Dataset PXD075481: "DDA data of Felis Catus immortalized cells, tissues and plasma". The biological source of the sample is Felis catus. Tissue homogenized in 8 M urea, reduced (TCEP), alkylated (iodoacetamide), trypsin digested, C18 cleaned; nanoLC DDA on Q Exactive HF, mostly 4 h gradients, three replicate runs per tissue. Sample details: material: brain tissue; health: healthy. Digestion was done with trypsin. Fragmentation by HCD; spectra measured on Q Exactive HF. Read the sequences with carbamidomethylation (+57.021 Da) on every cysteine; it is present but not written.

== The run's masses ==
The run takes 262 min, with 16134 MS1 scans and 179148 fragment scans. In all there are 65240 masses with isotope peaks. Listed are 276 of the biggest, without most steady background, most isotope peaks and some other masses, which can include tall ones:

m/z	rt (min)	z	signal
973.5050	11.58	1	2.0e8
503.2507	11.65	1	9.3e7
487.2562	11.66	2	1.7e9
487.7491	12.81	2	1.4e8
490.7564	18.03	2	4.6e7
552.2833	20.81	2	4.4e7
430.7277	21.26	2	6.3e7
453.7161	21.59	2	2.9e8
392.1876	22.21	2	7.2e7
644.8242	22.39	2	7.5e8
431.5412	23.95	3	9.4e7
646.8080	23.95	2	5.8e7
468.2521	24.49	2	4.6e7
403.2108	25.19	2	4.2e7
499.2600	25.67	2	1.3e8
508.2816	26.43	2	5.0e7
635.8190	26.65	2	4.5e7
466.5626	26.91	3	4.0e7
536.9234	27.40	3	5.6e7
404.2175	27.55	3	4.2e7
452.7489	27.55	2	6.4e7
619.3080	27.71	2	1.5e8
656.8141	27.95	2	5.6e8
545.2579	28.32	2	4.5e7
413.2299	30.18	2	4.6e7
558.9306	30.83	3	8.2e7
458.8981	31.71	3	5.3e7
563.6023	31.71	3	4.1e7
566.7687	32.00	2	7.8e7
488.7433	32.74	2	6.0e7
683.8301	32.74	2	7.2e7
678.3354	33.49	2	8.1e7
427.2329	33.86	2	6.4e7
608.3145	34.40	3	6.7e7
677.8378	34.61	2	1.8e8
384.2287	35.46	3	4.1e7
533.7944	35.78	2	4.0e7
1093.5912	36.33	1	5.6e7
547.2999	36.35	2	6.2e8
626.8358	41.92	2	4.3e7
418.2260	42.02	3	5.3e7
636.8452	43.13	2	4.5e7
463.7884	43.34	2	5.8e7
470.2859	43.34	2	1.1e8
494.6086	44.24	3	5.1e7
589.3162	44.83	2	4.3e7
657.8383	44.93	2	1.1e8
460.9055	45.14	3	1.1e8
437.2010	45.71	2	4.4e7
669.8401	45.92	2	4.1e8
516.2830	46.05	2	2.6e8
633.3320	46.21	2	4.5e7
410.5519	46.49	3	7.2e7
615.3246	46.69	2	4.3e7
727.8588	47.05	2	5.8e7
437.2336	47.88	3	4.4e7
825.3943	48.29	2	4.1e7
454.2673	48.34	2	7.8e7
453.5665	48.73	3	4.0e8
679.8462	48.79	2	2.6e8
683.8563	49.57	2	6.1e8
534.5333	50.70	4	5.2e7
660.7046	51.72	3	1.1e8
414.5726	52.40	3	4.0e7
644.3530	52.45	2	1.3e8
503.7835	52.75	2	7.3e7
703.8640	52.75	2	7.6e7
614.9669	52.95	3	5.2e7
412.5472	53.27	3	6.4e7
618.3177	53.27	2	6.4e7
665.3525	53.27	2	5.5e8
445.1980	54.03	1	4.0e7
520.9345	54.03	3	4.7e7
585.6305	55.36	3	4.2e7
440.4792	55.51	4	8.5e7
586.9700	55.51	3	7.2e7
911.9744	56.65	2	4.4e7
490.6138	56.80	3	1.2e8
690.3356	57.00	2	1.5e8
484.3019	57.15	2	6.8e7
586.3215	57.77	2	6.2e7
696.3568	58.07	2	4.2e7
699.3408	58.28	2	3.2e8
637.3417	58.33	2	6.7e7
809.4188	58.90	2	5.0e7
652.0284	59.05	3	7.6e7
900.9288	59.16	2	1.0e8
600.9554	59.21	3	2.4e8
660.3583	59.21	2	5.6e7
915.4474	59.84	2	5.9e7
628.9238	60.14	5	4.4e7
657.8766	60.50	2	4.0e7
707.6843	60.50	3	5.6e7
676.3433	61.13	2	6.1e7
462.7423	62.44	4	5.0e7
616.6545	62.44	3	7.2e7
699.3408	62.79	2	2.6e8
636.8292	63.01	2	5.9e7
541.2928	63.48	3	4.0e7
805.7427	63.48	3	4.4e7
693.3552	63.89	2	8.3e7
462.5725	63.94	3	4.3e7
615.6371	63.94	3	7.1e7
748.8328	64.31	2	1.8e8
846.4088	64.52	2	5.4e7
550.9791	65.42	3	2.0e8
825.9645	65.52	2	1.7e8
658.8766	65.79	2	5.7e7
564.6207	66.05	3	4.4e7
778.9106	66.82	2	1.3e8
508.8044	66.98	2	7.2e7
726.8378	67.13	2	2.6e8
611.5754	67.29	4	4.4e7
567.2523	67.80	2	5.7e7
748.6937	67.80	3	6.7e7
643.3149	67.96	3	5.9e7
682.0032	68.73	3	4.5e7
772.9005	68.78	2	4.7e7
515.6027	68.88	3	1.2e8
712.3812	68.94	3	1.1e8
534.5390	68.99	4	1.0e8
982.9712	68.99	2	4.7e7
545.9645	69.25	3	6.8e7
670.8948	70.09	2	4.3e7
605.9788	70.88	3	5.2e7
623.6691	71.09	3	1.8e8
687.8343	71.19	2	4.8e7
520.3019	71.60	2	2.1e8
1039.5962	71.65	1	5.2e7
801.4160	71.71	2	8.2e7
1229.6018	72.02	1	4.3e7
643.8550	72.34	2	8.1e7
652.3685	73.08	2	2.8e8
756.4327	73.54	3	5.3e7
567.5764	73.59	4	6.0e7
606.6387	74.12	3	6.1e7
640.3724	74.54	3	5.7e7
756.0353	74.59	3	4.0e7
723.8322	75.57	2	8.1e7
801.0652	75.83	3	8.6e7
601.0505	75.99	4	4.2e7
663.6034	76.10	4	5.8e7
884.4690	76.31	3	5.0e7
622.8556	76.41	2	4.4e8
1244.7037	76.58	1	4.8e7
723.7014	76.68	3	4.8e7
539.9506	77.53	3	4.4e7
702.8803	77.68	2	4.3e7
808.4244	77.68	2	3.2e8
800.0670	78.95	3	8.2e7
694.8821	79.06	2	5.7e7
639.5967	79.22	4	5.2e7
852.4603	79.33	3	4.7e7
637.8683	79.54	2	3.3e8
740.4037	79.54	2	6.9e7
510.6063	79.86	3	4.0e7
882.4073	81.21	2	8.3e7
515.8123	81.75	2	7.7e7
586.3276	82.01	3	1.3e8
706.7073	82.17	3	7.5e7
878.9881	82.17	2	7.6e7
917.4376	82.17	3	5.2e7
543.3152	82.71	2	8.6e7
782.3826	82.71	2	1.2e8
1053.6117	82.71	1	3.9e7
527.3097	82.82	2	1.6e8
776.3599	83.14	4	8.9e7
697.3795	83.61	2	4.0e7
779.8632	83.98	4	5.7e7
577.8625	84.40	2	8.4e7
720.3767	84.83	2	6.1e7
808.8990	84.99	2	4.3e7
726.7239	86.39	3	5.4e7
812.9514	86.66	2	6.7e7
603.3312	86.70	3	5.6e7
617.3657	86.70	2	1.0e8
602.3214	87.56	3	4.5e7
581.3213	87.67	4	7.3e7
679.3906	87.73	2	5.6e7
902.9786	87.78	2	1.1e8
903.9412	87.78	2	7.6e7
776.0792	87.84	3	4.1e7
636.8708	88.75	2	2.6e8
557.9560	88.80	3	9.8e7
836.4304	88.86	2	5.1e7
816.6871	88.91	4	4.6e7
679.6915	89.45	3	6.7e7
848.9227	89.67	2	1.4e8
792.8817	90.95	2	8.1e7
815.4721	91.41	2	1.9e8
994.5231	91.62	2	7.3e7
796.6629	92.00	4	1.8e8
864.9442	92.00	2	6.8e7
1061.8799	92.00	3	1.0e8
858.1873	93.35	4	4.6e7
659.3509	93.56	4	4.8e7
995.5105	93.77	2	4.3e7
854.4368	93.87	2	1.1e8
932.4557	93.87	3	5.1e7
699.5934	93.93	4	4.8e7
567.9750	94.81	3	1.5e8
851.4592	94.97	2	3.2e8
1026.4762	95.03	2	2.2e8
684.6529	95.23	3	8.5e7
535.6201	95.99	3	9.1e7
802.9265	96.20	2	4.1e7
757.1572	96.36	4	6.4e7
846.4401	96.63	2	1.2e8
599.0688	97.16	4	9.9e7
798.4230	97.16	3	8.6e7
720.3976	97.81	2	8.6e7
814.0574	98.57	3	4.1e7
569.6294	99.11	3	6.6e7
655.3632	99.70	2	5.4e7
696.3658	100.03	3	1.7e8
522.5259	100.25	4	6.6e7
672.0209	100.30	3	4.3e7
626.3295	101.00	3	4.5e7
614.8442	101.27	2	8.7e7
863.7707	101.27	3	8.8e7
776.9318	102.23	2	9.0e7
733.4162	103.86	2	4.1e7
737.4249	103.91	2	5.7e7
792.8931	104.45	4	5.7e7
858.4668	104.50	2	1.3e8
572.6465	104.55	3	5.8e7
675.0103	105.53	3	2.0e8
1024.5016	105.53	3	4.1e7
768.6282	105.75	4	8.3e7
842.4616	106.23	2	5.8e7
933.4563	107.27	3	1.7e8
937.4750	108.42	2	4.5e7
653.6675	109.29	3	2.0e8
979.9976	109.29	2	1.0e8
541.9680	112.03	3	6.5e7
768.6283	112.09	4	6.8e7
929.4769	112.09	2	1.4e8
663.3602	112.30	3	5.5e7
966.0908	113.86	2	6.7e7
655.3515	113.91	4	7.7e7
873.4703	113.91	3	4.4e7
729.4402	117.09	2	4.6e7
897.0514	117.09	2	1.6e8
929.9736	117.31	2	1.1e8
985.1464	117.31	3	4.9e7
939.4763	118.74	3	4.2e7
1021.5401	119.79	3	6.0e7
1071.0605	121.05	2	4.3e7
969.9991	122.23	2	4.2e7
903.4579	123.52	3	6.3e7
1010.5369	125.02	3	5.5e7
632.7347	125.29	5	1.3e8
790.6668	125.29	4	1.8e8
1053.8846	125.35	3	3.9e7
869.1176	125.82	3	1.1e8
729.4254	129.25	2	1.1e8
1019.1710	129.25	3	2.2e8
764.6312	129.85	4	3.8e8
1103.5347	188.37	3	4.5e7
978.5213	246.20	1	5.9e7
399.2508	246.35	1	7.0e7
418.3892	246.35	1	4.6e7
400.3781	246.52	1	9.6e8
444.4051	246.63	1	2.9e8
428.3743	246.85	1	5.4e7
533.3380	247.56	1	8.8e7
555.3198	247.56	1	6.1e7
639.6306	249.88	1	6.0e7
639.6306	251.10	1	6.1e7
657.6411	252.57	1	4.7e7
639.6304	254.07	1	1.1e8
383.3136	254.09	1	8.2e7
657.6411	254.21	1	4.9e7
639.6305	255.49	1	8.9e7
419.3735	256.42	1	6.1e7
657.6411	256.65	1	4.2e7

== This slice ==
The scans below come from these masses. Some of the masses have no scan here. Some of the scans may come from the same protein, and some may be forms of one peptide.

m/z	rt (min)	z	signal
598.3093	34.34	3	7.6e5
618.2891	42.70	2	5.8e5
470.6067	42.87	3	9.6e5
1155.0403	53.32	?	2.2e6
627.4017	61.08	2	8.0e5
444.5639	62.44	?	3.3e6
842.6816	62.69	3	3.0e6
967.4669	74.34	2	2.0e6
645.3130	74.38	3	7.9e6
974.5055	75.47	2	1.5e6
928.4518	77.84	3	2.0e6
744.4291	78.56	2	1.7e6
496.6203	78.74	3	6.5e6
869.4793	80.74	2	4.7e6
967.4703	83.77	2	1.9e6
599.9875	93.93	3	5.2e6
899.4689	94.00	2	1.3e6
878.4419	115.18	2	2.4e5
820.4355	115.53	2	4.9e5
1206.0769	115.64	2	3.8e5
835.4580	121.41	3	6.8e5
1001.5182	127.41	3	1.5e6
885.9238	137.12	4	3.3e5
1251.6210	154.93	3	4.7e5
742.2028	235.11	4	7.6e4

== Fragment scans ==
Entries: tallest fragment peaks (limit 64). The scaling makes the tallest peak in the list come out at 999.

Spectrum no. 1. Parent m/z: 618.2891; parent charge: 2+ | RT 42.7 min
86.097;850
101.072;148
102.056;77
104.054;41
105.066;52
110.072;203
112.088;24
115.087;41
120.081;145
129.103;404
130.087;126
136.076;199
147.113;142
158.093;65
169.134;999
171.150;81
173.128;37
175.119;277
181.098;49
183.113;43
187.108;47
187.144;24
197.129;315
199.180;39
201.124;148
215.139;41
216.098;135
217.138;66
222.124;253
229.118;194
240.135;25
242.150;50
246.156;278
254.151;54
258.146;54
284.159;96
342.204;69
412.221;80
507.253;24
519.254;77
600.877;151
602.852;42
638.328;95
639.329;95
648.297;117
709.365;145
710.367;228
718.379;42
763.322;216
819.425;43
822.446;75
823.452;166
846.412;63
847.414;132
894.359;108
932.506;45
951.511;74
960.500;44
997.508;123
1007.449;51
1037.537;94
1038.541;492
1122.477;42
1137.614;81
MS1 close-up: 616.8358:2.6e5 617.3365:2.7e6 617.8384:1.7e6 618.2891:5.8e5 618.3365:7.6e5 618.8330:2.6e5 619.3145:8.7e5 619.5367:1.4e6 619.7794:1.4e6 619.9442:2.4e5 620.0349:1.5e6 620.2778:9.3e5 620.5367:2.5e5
Possible peptides:
#1 LDLMDEGTDAR | 99%
Peaks accounted for: 86.097: imm. L/I, 102.056: imm. E, 104.054: imm. M, 112.088: imm. R-NH3, 158.093: y1-NH3, 175.119: y1, 201.124: a2, 229.118: b2, 246.156: y2, 342.204: b3, 519.254: y5, 648.297: y6, 763.322: y7, 894.359: y8, 1007.449: y9, 1122.477: y10

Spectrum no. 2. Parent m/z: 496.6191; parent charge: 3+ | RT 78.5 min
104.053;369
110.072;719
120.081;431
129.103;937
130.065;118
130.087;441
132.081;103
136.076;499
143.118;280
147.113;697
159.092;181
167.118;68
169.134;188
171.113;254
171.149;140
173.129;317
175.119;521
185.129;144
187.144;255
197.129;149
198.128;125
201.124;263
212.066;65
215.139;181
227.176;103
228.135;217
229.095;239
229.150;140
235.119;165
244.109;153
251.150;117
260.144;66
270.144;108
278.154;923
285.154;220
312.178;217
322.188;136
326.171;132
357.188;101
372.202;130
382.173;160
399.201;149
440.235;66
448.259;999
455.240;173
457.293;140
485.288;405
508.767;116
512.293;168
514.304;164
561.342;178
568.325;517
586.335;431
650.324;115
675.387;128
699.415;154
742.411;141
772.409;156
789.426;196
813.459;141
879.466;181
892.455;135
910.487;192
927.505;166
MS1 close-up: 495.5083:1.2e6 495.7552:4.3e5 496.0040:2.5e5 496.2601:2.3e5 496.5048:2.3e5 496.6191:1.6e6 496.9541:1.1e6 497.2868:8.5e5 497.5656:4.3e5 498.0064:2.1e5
Possible peptides:
#1 KGWLTINNIGIMK | 99%
Peaks accounted for: 104.053: imm. M, 129.103: y1-H2O, 130.087: y1-NH3, 143.118: int(IG-CO), 147.113: y1, 159.092: imm. W, 171.113: int(IG), 187.144: int(LT-CO), 197.129: int(LT-H2O), 215.139: int(LT), 228.135: int(IN), 229.095: int(NN), 244.109: int(GW), 260.144: y2-H2O, 278.154: y2, 285.154: b5-NH3++, 372.202: b3, 399.201: int(NNIG), 448.259: y4, 457.293: a4, 485.288: b4, 514.304: int(WLTI), 561.342: y5, 568.325: b5-H2O, 586.335: b5, 675.387: y6, 699.415: b6, 772.409: y7-NH3, 789.426: y7, 813.459: b7, 910.487: b8-NH3, 927.505: b8

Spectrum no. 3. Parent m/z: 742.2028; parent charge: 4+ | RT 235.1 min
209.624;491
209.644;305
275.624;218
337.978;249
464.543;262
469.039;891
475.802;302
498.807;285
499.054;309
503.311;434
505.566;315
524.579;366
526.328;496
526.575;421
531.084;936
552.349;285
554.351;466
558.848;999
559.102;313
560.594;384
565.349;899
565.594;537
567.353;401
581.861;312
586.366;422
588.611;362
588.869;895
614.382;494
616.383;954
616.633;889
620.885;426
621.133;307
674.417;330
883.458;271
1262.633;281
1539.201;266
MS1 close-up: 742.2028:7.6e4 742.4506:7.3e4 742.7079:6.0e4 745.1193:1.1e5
Possible peptides: unassigned

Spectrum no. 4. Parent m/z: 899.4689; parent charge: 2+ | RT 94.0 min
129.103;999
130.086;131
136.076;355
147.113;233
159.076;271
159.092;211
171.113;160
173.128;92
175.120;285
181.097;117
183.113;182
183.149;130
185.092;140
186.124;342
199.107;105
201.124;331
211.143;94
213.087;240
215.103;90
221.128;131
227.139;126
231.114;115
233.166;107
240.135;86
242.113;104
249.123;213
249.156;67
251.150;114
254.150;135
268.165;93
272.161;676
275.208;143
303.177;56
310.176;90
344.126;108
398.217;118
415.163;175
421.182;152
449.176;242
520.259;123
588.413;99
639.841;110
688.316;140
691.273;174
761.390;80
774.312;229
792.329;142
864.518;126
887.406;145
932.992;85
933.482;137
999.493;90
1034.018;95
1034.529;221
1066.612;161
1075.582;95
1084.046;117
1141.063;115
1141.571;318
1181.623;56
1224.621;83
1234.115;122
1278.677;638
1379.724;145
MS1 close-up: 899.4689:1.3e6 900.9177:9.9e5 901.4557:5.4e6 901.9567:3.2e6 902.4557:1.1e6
Possible peptides:
#1 TGLFTPDMAFETIVKK | 99%
Peaks accounted for: 129.103: y1-H2O, 130.086: y1-NH3, 147.113: y1, 159.076: b2, 254.150: b3-H2O, 272.161: b3, 275.208: y2, 344.126: int(PDM), 415.163: int(PDMA), 588.413: y5, 639.841: y11++, 691.273: int(PDMAFE), 864.518: y7, 1181.623: y10, 1278.677: y11, 1379.724: y12

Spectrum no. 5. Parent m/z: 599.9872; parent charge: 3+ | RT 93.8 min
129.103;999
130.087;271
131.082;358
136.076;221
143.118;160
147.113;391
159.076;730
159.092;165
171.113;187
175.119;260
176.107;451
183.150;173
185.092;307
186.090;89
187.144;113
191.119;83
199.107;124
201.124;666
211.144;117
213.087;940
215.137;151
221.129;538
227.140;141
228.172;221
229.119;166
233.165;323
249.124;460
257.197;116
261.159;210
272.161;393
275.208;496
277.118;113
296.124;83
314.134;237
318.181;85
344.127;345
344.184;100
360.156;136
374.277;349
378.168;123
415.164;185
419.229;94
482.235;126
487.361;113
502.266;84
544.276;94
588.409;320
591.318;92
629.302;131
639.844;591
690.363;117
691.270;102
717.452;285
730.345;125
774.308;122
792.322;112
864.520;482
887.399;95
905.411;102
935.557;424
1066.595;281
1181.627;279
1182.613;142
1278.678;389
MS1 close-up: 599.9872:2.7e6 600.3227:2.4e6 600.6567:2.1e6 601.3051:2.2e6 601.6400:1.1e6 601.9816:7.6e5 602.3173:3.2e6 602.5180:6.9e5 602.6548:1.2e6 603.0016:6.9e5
The same neutral mass as scan 4, in a different charge state and at about the same time. Recurring here: that scan's b3, y1, y2, y5, y7, y10, y11 and y11++.
Possible peptides:
#1 TGLFTPDMAFETIVKK | 99%
Peaks accounted for: 129.103: y1-H2O, 130.087: y1-NH3, 131.082: a2, 147.113: y1, 159.076: b2, 257.197: y2-H2O, 272.161: b3, 275.208: y2, 296.124: int(TPD-H2O), 314.134: int(TPD), 318.181: int(GLF), 344.127: int(PDM), 344.184: int(ETI), 360.156: int(FET-H2O), 374.277: y3, 378.168: int(FET), 415.164: int(PDMA), 419.229: b4, 487.361: y4, 502.266: b5-H2O, 588.409: y5, 591.318: y10++, 639.844: y11++, 690.363: y12++, 717.452: y6, 864.520: y7, 935.557: y8, 1066.595: y9, 1181.627: y10, 1278.678: y11

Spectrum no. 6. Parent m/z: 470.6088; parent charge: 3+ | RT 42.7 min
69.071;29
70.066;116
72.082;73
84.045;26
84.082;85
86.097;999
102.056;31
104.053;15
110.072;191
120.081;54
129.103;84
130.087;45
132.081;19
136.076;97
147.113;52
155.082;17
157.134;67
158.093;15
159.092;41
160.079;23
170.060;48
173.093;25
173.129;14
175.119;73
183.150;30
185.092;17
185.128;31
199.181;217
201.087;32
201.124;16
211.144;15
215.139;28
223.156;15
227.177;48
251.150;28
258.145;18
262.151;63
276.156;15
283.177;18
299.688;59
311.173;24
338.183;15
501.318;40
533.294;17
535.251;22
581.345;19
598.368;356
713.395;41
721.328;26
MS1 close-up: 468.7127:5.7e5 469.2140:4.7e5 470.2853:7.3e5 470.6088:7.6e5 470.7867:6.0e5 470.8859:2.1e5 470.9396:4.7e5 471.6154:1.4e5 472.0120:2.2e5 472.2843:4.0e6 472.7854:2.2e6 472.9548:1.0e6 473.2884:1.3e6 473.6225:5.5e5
Possible peptides:
#1 LAELSLHLKEEK | 90%
Peaks accounted for: 84.045: imm. E-H2O, 84.082: imm. K-NH3, 86.097: imm. L/I, 102.056: imm. E, 110.072: imm. H, 129.103: y1-H2O, 130.087: y1-NH3, 147.113: y1, 157.134: a2, 173.093: int(AE-CO), 173.129: int(LS-CO), 185.128: b2, 201.087: int(AE), 201.124: int(LS), 223.156: int(LH-CO), 251.150: int(LH), 258.145: y2-H2O, 276.156: y2, 338.183: int(SLH), 533.294: y4

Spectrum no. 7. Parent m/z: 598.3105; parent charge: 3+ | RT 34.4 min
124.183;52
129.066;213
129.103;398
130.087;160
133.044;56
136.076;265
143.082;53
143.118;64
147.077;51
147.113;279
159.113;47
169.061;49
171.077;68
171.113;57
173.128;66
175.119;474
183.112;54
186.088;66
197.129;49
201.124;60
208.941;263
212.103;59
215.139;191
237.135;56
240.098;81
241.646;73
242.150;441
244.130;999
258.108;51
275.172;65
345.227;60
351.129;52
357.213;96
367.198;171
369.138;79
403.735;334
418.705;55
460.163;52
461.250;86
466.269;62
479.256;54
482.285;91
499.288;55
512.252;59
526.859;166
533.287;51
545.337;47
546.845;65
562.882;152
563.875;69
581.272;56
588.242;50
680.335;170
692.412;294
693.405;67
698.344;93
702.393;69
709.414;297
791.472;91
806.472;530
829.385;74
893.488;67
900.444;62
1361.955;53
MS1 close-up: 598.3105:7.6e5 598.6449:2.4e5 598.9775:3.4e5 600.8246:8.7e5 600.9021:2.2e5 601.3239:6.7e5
Possible peptides:
#1 SSLHSSVMASPGGLHAVR | 99%
Peaks accounted for: 147.077: a2, 175.119: y1, 212.103: int(PGG), 241.646: y4++, 345.227: y3, 403.735: y8++, 482.285: y4, 512.252: b5, 533.287: int(PGGLHA), 581.272: b6-H2O, 680.335: b7-H2O, 698.344: b7, 709.414: y7, 806.472: y8, 829.385: b8, 893.488: y9

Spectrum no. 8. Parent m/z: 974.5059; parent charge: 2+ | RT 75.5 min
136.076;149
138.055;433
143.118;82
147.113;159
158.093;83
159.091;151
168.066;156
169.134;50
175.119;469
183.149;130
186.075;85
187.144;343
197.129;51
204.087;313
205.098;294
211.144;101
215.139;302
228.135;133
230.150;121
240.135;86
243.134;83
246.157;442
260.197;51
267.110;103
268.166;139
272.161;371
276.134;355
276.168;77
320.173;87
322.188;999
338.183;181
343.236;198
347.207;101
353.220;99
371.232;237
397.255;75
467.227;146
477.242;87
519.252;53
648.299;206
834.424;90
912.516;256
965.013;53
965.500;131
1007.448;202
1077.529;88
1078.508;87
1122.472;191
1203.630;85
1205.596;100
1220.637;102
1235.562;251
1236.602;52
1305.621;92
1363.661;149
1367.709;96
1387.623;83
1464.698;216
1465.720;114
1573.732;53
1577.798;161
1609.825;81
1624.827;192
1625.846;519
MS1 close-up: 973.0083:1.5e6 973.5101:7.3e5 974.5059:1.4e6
Relative to scan 1, the neutral mass is about 712.43 Da heavier. Recurring here: scan 1's y1, y2, y5, y6, y9 and y10.
Possible peptides:
#1 TIGVITKLDLMDEGTDAR | 99%
Peaks accounted for: 158.093: y1-NH3, 175.119: y1, 187.144: a2, 197.129: b2-H2O, 215.139: b2, 246.157: y2, 272.161: b3, 343.236: a4, 353.220: b4-H2O, 371.232: b4, 519.252: y5, 648.299: y6, 965.500: precursor-H2O++, 1007.448: y9, 1122.472: y10, 1235.562: y11, 1363.661: y12, 1464.698: y13, 1577.798: y14

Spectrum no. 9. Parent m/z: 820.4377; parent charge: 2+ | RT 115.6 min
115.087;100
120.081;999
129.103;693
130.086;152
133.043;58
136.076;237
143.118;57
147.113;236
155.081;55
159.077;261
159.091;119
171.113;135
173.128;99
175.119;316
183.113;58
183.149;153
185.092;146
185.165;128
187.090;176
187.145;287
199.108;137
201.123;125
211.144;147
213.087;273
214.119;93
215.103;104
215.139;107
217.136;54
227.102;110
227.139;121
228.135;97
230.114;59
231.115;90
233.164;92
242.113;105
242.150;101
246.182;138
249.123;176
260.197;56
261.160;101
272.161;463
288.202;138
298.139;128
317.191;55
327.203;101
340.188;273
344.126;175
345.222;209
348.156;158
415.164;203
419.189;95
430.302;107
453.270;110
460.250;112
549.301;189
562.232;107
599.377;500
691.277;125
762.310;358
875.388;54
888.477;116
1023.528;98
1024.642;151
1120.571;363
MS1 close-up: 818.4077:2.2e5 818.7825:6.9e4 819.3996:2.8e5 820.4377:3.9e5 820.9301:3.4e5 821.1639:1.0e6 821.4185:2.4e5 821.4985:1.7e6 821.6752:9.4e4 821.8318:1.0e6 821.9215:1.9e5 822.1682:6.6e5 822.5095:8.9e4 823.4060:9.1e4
Possible peptides:
#1 TGLFTPDMAFEAIVK | 99%
Peaks accounted for: 120.081: imm. F, 129.103: y1-H2O, 130.086: y1-NH3, 147.113: y1, 159.077: b2, 246.182: y2, 272.161: b3, 344.126: int(PDM), 348.156: int(AFE), 415.164: int(PDMA), 430.302: y4, 562.232: int(PDMAF), 691.277: int(PDMAFE), 1023.528: y9, 1120.571: y10

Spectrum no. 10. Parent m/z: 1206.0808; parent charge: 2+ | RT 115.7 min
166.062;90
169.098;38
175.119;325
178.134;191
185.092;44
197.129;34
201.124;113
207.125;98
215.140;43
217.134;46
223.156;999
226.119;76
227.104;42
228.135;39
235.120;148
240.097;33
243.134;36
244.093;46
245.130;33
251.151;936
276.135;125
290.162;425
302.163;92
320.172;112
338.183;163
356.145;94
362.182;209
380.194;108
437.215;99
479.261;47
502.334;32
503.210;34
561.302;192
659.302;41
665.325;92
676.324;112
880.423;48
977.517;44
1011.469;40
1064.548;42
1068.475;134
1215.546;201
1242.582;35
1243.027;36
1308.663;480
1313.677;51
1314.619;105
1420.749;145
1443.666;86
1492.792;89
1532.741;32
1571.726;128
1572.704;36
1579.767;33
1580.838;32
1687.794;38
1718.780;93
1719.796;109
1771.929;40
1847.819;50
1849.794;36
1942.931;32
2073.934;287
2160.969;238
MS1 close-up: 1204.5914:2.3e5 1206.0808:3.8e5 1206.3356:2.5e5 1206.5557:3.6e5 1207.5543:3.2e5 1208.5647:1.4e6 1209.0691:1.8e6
Possible peptides:
#1 HLSPEEFQEVFGMSVQEFDR | 90%
Peaks accounted for: 175.119: y1, 185.092: int(SP), 201.124: int(LS), 223.156: a2, 227.104: int(PE), 228.135: int(VQ), 251.151: b2, 276.135: int(FQ), 320.172: b3-H2O, 338.183: b3, 356.145: int(PEE), 437.215: y3, 880.423: y7, 1011.469: y8, 1068.475: y9, 1215.546: y10, 1314.619: y11, 1443.666: y12, 1571.726: y13, 1718.780: y14, 1719.796: y14 M+1, 1847.819: y15, 2073.934: y17, 2160.969: y18

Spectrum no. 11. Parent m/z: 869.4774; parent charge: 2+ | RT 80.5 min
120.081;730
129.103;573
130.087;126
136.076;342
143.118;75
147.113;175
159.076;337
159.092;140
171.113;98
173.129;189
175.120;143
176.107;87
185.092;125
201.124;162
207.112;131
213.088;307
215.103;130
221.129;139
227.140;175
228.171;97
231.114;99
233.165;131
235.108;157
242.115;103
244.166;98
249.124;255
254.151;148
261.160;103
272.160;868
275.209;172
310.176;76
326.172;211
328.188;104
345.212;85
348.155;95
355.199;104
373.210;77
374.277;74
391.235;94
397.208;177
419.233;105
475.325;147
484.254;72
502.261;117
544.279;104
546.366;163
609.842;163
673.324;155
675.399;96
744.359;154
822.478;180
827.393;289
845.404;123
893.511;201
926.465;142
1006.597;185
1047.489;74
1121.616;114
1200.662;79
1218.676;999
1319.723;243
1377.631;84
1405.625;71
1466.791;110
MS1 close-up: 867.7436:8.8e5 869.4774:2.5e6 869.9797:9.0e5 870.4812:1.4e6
Possible peptides:
#1 TGLFTPDLAFEATVKK | 99%
Peaks accounted for: 120.081: imm. F, 129.103: y1-H2O, 130.087: y1-NH3, 143.118: int(GL-CO), 147.113: y1, 159.076: b2, 171.113: int(GL), 173.129: int(TV-CO), 185.092: int(PD-CO), 201.124: int(TV), 213.088: int(PD), 221.129: int(FT-CO), 228.171: int(VK), 231.114: int(FT-H2O), 233.165: int(LF-CO), 244.166: a3, 249.124: int(FT), 254.151: b3-H2O, 261.160: int(LF), 272.160: b3, 275.209: y2, 326.172: int(PDL), 348.155: int(AFE), 374.277: y3, 391.235: a4, 397.208: int(PDLA), 419.233: b4, 475.325: y4, 544.279: int(PDLAF), 546.366: y5, 609.842: y11++, 673.324: int(PDLAFE), 675.399: y6, 822.478: y7, 893.511: y8, 1006.597: y9, 1121.616: y10, 1200.662: y11-H2O, 1218.676: y11, 1319.723: y12, 1466.791: y13

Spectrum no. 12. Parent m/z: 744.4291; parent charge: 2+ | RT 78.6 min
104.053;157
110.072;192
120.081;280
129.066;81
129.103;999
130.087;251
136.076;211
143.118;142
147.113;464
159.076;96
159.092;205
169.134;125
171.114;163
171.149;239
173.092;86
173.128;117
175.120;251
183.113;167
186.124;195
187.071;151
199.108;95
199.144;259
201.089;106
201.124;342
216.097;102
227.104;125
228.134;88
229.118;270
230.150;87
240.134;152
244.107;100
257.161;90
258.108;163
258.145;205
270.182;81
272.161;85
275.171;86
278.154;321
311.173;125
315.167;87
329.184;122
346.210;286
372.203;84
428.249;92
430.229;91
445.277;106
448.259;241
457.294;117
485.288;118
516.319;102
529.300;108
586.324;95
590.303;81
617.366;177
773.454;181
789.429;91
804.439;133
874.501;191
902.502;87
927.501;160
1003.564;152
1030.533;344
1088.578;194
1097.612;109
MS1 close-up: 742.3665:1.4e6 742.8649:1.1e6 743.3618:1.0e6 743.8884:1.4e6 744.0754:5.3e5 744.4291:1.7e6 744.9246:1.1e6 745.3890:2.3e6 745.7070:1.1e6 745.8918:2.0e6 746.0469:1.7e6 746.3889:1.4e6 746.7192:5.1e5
The same neutral mass as scan 2, in a different charge state and at about the same time. Shared peaks include scan 2's b3, b4, b8, y1, y2, y4 and y7.
Possible peptides:
#1 KGWLTINNIGIMK | 99%
Peaks accounted for: 104.053: imm. M, 129.103: y1-H2O, 130.087: y1-NH3, 147.113: y1, 159.092: imm. W, 186.124: b2, 278.154: y2, 311.173: int(TIN-H2O), 329.184: int(TIN), 372.203: b3, 448.259: y4, 457.294: a4, 485.288: b4, 789.429: y7, 902.502: y8, 927.501: b8, 1003.564: y9, 1097.612: b10

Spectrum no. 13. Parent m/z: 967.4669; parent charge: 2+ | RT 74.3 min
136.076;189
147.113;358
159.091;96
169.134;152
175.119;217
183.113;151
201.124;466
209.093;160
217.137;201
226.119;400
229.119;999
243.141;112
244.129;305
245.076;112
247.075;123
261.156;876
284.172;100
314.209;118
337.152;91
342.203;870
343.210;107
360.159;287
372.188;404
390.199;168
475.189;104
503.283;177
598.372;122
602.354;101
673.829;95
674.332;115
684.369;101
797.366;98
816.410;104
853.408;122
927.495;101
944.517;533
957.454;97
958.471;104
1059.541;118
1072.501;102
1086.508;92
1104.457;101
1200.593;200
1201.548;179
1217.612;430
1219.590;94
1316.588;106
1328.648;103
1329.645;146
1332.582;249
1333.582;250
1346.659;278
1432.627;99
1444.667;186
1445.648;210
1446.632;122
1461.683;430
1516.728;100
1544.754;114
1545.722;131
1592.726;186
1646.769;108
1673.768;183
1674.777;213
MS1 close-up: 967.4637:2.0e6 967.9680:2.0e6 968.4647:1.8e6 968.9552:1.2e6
Against scan 1, the neutral mass is about 698.36 Da heavier. Recurring here: that scan's b2 and b3. Shifted by that mass: scan 1's y2 to 944.517 (y8 here), y5 to 1217.612 (y11 here), y6 to 1346.659 (y12 here), y7 to 1461.683 (y13 here), y8 to 1592.726 (y14 here).
Possible peptides:
#1 LDLMDEGTDARDVLENK | 99%
Peaks accounted for: 147.113: y1, 201.124: a2, 229.119: b2, 244.129: y2-NH3, 245.076: int(DE), 247.075: int(MD), 261.156: y2, 314.209: a3, 342.203: b3, 360.159: int(DLM), 372.188: y3-H2O, 390.199: y3, 475.189: int(DLMD), 503.283: y4, 602.354: y5, 673.829: y12++, 674.332: y12++ M+1, 853.408: y15++, 927.495: y8-NH3, 944.517: y8, 1059.541: y9, 1200.593: y11-NH3, 1217.612: y11, 1328.648: y12-H2O, 1329.645: y12-H2O M+1, 1332.582: b12, 1333.582: b12 M+1, 1346.659: y12, 1444.667: y13-NH3, 1461.683: y13, 1592.726: y14, 1673.768: b15, 1674.777: b15 M+1

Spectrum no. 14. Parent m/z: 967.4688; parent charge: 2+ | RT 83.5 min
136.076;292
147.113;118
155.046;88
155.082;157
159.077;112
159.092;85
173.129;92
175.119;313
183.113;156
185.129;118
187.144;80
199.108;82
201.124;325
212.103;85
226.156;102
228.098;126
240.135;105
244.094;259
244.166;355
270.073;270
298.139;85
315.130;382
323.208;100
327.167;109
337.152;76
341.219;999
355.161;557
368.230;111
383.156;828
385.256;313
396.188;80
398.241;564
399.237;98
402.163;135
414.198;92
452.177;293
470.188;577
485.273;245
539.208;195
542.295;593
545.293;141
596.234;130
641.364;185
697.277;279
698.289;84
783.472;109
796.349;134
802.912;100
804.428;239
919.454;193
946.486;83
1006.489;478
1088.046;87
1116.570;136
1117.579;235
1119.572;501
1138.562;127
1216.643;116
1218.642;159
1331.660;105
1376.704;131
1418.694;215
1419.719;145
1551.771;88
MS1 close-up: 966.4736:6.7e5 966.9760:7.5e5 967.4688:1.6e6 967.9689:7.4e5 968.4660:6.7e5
Possible peptides: not identified

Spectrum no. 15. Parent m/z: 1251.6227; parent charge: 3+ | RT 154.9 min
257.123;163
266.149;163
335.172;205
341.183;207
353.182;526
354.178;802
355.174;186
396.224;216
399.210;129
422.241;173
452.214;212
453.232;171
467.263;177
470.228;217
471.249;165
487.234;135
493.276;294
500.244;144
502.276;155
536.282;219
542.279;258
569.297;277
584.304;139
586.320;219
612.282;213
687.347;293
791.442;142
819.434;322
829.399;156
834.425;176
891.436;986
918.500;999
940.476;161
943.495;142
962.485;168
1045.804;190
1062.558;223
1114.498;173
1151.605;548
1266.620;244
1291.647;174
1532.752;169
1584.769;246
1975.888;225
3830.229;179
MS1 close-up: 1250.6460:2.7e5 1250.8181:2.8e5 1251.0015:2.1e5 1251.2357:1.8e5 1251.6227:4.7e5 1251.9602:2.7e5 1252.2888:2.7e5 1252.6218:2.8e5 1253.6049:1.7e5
Possible peptides:
#1 TKEQVMLLIDIELAYMNTNHEDFIGFANAQQR | 90%
Peaks accounted for: 257.123: int(ANA), 341.183: b3-H2O, 470.228: b4-NH3, 471.249: int(IDIE), 502.276: y4, 569.297: b5-NH3, 586.320: b5, 687.347: y6, 834.425: y7, 891.436: y8, 1151.605: y10, 1266.620: y11, 1532.752: y13, 1975.888: y17-NH3

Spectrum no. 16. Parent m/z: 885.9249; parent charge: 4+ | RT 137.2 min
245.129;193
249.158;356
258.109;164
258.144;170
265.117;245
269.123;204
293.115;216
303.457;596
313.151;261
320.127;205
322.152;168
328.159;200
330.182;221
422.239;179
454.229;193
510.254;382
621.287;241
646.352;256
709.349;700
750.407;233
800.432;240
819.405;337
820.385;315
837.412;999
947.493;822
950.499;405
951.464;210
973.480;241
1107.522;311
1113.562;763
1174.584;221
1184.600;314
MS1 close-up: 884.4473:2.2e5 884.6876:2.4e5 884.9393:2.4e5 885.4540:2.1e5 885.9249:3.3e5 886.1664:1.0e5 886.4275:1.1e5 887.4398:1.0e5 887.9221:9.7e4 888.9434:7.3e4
Possible peptides:
#1 KSPLTICFPEYTGPNTYEDAAAYIQAQFESK via the M+1 peak | 75%
#2 KSPLTICFPEYTGPN[Deamidated]TYEDAAAYIQAQFESK | 10%
The extra dalton could be deamidation or an isotope peak.
Peaks accounted for (top candidate): 245.129: int(FP), 258.109: int(DAA), 265.117: int(YT), 269.123: int(GPN), 293.115: int(EY), 313.151: int(PNT), 510.254: y4, 621.287: y5-NH3, 709.349: y6, 800.432: b7, 819.405: y7-H2O, 820.385: y7-NH3, 837.412: y7, 947.493: b8, 950.499: y8, 1107.522: b19++, 1113.562: y9, 1184.600: y10

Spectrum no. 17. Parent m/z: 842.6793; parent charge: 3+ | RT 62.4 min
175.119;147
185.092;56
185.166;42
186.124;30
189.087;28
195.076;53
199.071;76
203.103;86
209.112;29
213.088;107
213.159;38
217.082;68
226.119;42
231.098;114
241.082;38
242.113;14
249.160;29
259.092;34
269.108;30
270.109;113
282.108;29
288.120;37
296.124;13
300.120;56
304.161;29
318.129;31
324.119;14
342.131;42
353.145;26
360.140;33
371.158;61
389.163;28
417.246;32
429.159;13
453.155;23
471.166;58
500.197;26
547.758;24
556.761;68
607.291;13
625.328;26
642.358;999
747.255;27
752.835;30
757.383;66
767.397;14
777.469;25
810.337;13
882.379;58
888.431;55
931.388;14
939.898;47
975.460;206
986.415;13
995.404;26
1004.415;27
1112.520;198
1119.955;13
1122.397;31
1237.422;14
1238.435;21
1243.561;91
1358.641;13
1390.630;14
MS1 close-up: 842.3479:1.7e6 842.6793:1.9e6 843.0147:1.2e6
Possible peptides:
#1 ASETEEN[Deamidated]GSDNFMHSMDPQLER via the M+1 peak | 90%
Peaks accounted for: 175.119: y1, 185.092: int(DP-CO), 189.087: int(SE-CO), 199.071: int(SE-H2O), 203.103: int(ET-CO), 213.088: int(DP), 217.082: int(SE), 226.119: int(PQ), 231.098: int(ET), 241.082: int(EE-H2O), 259.092: int(EE), 269.108: int(MH), 270.109: b3-H2O, 288.120: b3, 300.120: int(SET-H2O), 304.161: y2, 318.129: int(SET), 342.131: int(ETE-H2O), 360.140: int(ETE), 371.158: b4-H2O, 389.163: b4, 417.246: y3, 471.166: int(HSMD), 500.197: b5-H2O, 547.758: y9-H2O++, 556.761: y9++, 625.328: y5-NH3, 642.358: y5, 752.835: y12++, 757.383: y6, 882.379: y15++, 888.431: y7, 931.388: y16-NH3++, 939.898: y16++, 975.460: y8, 995.404: y17-H2O++, 1004.415: y17++, 1112.520: y9, 1243.561: y10, 1390.630: y11

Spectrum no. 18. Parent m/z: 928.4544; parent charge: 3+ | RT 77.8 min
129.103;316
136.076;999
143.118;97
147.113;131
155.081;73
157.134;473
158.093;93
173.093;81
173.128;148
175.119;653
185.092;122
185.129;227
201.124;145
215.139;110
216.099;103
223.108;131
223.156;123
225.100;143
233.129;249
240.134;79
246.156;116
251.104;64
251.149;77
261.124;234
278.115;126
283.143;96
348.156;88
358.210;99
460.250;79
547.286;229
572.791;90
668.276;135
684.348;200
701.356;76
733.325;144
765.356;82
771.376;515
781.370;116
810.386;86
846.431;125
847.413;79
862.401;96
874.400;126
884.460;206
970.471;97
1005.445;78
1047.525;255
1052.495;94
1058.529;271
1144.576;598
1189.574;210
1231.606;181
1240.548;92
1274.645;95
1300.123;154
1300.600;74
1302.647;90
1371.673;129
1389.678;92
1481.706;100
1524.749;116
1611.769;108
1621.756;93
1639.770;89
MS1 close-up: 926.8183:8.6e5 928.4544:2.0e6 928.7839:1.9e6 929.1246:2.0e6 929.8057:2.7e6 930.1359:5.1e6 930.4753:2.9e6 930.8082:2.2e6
Possible peptides:
#1 AIYNIDRPDMISYSPYISHSVADR | 99%
Peaks accounted for: 136.076: imm. Y, 157.134: a2, 158.093: y1-NH3, 173.128: int(IS-CO), 175.119: y1, 185.092: int(SP), 185.129: b2, 201.124: int(IS), 223.108: int(SY-CO), 225.100: int(SH), 233.129: int(PY-CO), 251.104: int(SY), 261.124: int(PY), 278.115: int(YN), 348.156: int(YSP), 460.250: y4, 547.286: y5, 572.791: y10++, 684.348: y6, 771.376: y7, 884.460: y8, 1047.525: y9, 1058.529: b9, 1144.576: y10, 1189.574: b10, 1231.606: y11, 1300.123: y22++, 1302.647: b11, 1371.673: b12-H2O, 1389.678: b12, 1481.706: y13, 1621.756: b14-H2O, 1639.770: b14

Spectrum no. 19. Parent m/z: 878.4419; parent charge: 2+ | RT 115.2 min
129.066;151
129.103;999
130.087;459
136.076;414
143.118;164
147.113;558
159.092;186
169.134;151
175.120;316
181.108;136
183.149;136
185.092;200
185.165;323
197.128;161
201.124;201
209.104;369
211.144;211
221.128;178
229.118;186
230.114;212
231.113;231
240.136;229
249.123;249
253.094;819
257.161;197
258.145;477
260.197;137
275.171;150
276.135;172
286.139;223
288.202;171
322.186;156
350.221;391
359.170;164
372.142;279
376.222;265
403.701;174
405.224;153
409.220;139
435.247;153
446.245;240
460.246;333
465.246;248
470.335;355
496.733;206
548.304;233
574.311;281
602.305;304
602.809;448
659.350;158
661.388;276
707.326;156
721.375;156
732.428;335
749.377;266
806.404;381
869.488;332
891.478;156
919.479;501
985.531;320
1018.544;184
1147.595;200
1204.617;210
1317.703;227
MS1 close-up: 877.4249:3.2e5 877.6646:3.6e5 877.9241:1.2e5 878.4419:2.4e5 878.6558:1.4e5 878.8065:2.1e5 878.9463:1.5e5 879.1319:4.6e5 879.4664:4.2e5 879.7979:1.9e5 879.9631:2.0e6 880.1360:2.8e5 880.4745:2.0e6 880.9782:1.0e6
Possible peptides:
#1 GAFTFQGSMIDMPLLK | 60%
Peaks accounted for: 129.066: b2, 129.103: y1-H2O, 130.087: y1-NH3, 147.113: y1, 260.197: y2, 276.135: b3, 359.170: b4-H2O, 470.335: y4
Likely interfering peptide: VIHDHFGIVEGLM[Oxidation]TTVHAITATQK, 3+, precursor 878.80. Ions: 275.171: y2, 350.221: b3, 376.222: y3, 465.246: b4, 548.304: y5, 602.305: b5, 661.388: y6, 732.428: y7, 749.377: b6, 869.488: y8, 919.479: b8, 1018.544: b9, 1147.595: b10, 1204.617: b11, 1317.703: b12

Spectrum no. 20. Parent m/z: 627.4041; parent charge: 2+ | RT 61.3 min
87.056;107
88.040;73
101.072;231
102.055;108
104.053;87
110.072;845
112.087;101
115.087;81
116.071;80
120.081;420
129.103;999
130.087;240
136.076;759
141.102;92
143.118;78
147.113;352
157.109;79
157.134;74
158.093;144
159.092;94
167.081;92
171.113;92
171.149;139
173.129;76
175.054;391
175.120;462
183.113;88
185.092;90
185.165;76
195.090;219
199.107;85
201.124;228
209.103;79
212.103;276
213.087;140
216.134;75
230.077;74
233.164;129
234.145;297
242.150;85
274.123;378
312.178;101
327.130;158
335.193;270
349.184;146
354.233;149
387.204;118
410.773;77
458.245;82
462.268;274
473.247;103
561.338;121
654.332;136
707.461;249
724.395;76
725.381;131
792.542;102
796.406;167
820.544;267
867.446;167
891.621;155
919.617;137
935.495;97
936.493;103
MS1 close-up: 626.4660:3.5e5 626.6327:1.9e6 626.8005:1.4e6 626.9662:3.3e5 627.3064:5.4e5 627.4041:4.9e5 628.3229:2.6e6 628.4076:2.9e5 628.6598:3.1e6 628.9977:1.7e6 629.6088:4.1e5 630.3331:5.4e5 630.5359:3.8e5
Possible peptides:
#1 RPLVLQLVTSK | 99%
Peaks accounted for: 101.072: imm. Q, 112.087: imm. R-NH3, 129.103: y1-H2O, 130.087: y1-NH3, 147.113: y1, 216.134: y2-H2O, 234.145: y2, 335.193: y3, 354.233: b6++, 410.773: b7++, 707.461: b6, 792.542: a7, 820.544: b7, 891.621: a8, 919.617: b8

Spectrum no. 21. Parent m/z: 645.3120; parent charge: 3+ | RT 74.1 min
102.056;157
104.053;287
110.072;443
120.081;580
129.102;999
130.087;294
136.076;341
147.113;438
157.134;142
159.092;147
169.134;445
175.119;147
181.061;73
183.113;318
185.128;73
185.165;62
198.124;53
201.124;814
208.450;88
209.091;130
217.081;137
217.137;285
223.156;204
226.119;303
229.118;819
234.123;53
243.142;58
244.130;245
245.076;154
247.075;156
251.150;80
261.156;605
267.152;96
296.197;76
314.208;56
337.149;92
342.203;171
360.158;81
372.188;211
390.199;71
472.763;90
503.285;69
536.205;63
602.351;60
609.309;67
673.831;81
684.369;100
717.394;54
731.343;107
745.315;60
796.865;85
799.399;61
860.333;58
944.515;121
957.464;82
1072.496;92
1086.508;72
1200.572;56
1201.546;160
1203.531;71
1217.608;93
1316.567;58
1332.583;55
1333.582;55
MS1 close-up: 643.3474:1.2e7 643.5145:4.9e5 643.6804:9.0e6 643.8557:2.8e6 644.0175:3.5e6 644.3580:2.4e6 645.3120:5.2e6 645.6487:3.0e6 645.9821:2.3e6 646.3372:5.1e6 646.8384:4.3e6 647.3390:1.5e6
The same neutral mass as scan 13, at another charge and at about the same time. Shared peaks include scan 13's y1, y2, y3, y4, y5, y8, y11 and y12++.
Possible peptides:
#1 LDLMDEGTDARDVLENK | 99%
Peaks accounted for: 102.056: imm. E, 104.053: imm. M, 129.102: y1-H2O, 130.087: y1-NH3, 147.113: y1, 201.124: a2, 217.081: int(TD), 229.118: b2, 243.142: y4-H2O++, 244.130: y2-NH3, 245.076: int(DE), 247.075: int(MD), 261.156: y2, 314.208: a3, 342.203: b3, 360.158: int(DLM), 372.188: y3-H2O, 390.199: y3, 472.763: y8++, 503.285: y4, 602.351: y5, 609.309: y11++, 673.831: y12++, 731.343: y13++, 796.865: y14++, 944.515: y8, 1217.608: y11, 1332.583: b12, 1333.582: b12 M+1

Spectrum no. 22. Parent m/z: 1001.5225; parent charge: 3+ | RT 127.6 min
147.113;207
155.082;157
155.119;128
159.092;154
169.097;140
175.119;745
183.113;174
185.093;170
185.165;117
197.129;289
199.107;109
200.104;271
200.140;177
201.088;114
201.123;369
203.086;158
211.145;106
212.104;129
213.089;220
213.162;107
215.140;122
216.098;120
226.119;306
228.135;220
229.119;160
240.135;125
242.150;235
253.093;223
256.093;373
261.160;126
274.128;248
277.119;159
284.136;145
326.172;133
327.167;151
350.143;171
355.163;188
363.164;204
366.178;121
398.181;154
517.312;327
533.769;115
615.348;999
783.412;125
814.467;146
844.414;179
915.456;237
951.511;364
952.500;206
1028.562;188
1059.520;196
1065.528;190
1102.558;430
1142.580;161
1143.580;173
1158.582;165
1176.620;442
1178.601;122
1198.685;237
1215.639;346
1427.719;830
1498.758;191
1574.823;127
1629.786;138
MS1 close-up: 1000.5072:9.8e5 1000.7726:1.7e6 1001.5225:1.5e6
Possible peptides:
#1 [Gln->pyro-Glu]-QHTPNLQSVAVLASPWNPQPAGYFQLR | 90%
Peaks accounted for: 159.092: imm. W, 175.119: y1, 350.143: b3, 783.412: y6, 951.511: y8, 1059.520: b10, 1158.582: b11, 1176.620: y10

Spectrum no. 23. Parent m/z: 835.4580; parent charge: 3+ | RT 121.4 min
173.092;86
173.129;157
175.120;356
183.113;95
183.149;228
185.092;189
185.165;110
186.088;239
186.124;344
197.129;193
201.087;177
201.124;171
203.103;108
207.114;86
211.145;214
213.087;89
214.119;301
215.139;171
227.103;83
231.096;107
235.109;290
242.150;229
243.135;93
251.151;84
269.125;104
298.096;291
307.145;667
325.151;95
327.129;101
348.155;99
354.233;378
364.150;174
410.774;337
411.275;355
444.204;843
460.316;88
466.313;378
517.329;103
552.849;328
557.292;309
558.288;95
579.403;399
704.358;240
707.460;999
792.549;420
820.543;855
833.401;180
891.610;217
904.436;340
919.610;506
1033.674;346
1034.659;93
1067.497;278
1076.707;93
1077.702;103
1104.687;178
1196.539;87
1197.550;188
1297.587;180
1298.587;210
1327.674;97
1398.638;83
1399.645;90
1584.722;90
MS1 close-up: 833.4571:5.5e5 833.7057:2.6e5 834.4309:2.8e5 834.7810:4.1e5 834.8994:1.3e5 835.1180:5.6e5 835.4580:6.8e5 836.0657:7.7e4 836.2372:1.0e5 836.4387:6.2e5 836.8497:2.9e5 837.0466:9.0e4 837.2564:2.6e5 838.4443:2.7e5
Possible peptides:
#1 RPLVLQLVTSKAEYAEFLHCK via the M+2 peak | 99%
Peaks accounted for: 173.092: int(AE-CO), 173.129: int(VT-CO), 175.120: b3-H2O++, 183.113: int(VT-H2O), 183.149: int(PL-CO), 201.087: int(AE), 201.124: int(VT), 207.114: int(YA-CO), 211.145: int(PL), 235.109: int(YA), 242.150: int(LQ), 251.151: int(LH), 298.096: int(HC), 307.145: y2, 348.155: int(AEF), 354.233: b6++, 364.150: int(AEY), 410.774: b7++, 411.275: b7++ M+1, 444.204: y3, 460.316: b8++, 466.313: b4, 557.292: y4, 579.403: b5, 704.358: y5, 707.460: b6, 792.549: a7, 820.543: b7, 833.401: y6, 904.436: y7, 919.610: b8, 1067.497: y8, 1196.539: y9, 1197.550: y9 M+1

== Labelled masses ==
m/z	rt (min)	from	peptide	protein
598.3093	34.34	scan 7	SSLHSSVMASPGGLHAVR	ANLN
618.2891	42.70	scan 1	LDLMDEGTDAR	DNM1
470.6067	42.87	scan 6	LAELSLHLKEEK	CALCOCO1
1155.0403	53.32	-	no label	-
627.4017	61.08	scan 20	RPLVLQLVTSK	a variant or close relative of DNM1
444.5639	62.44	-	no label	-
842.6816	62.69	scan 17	ASETEEN[Deamidated]GSDNFMHSMDPQLER via the M+1 peak	DNM1
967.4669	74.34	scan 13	LDLMDEGTDARDVLENK	DNM1
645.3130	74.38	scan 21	LDLMDEGTDARDVLENK	DNM1
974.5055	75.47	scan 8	TIGVITKLDLMDEGTDAR	DNM1
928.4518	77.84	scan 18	AIYNIDRPDMISYSPYISHSVADR	ELAPOR2
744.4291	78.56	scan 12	KGWLTINNIGIMK	DNM1
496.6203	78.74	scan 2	KGWLTINNIGIMK	DNM1
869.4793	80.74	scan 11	TGLFTPDLAFEATVKK	DNM1
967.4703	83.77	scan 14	no label	-
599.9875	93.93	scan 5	TGLFTPDMAFETIVKK	a variant or close relative of DNM1
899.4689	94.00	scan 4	TGLFTPDMAFETIVKK	a variant or close relative of DNM1
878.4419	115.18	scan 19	GAFTFQGSMIDMPLLK (uncertain)	CLYBL, if the peptide is right
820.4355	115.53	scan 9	TGLFTPDMAFEAIVK	a variant or close relative of DNM1
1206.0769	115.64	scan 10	HLSPEEFQEVFGMSVQEFDR	ELAPOR2
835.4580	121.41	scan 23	RPLVLQLVTSKAEYAEFLHCK via the M+2 peak	a variant or close relative of DNM1
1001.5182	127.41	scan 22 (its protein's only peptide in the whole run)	[Gln->pyro-Glu]-QHTPNLQSVAVLASPWNPQPAGYFQLR	KIAA1549 like (A0ABI7YYQ7) (rests on one peptide)
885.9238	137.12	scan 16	KSPLTICFPEYTGPNTYEDAAAYIQAQFESK via the M+1 peak (uncertain)	GNAO1
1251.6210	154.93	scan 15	TKEQVMLLIDIELAYMNTNHEDFIGFANAQQR	DNM1
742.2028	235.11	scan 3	no label	-

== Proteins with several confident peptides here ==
- Scans 1, 2, 4, 5, 8, 9, 11, 12, 13, 15, 17, 20, 21 and 23: 11 peptides of dynamin GTPase (DNM1, A0ABI8ACY8) or of its close relatives.
- Scans 10 and 18: 2 peptides of Actin binding LIM protein family member 2 (ELAPOR2, A0ABI7ZHP3). These scans cover residues 324-347 and 652-671 of its 687 residues.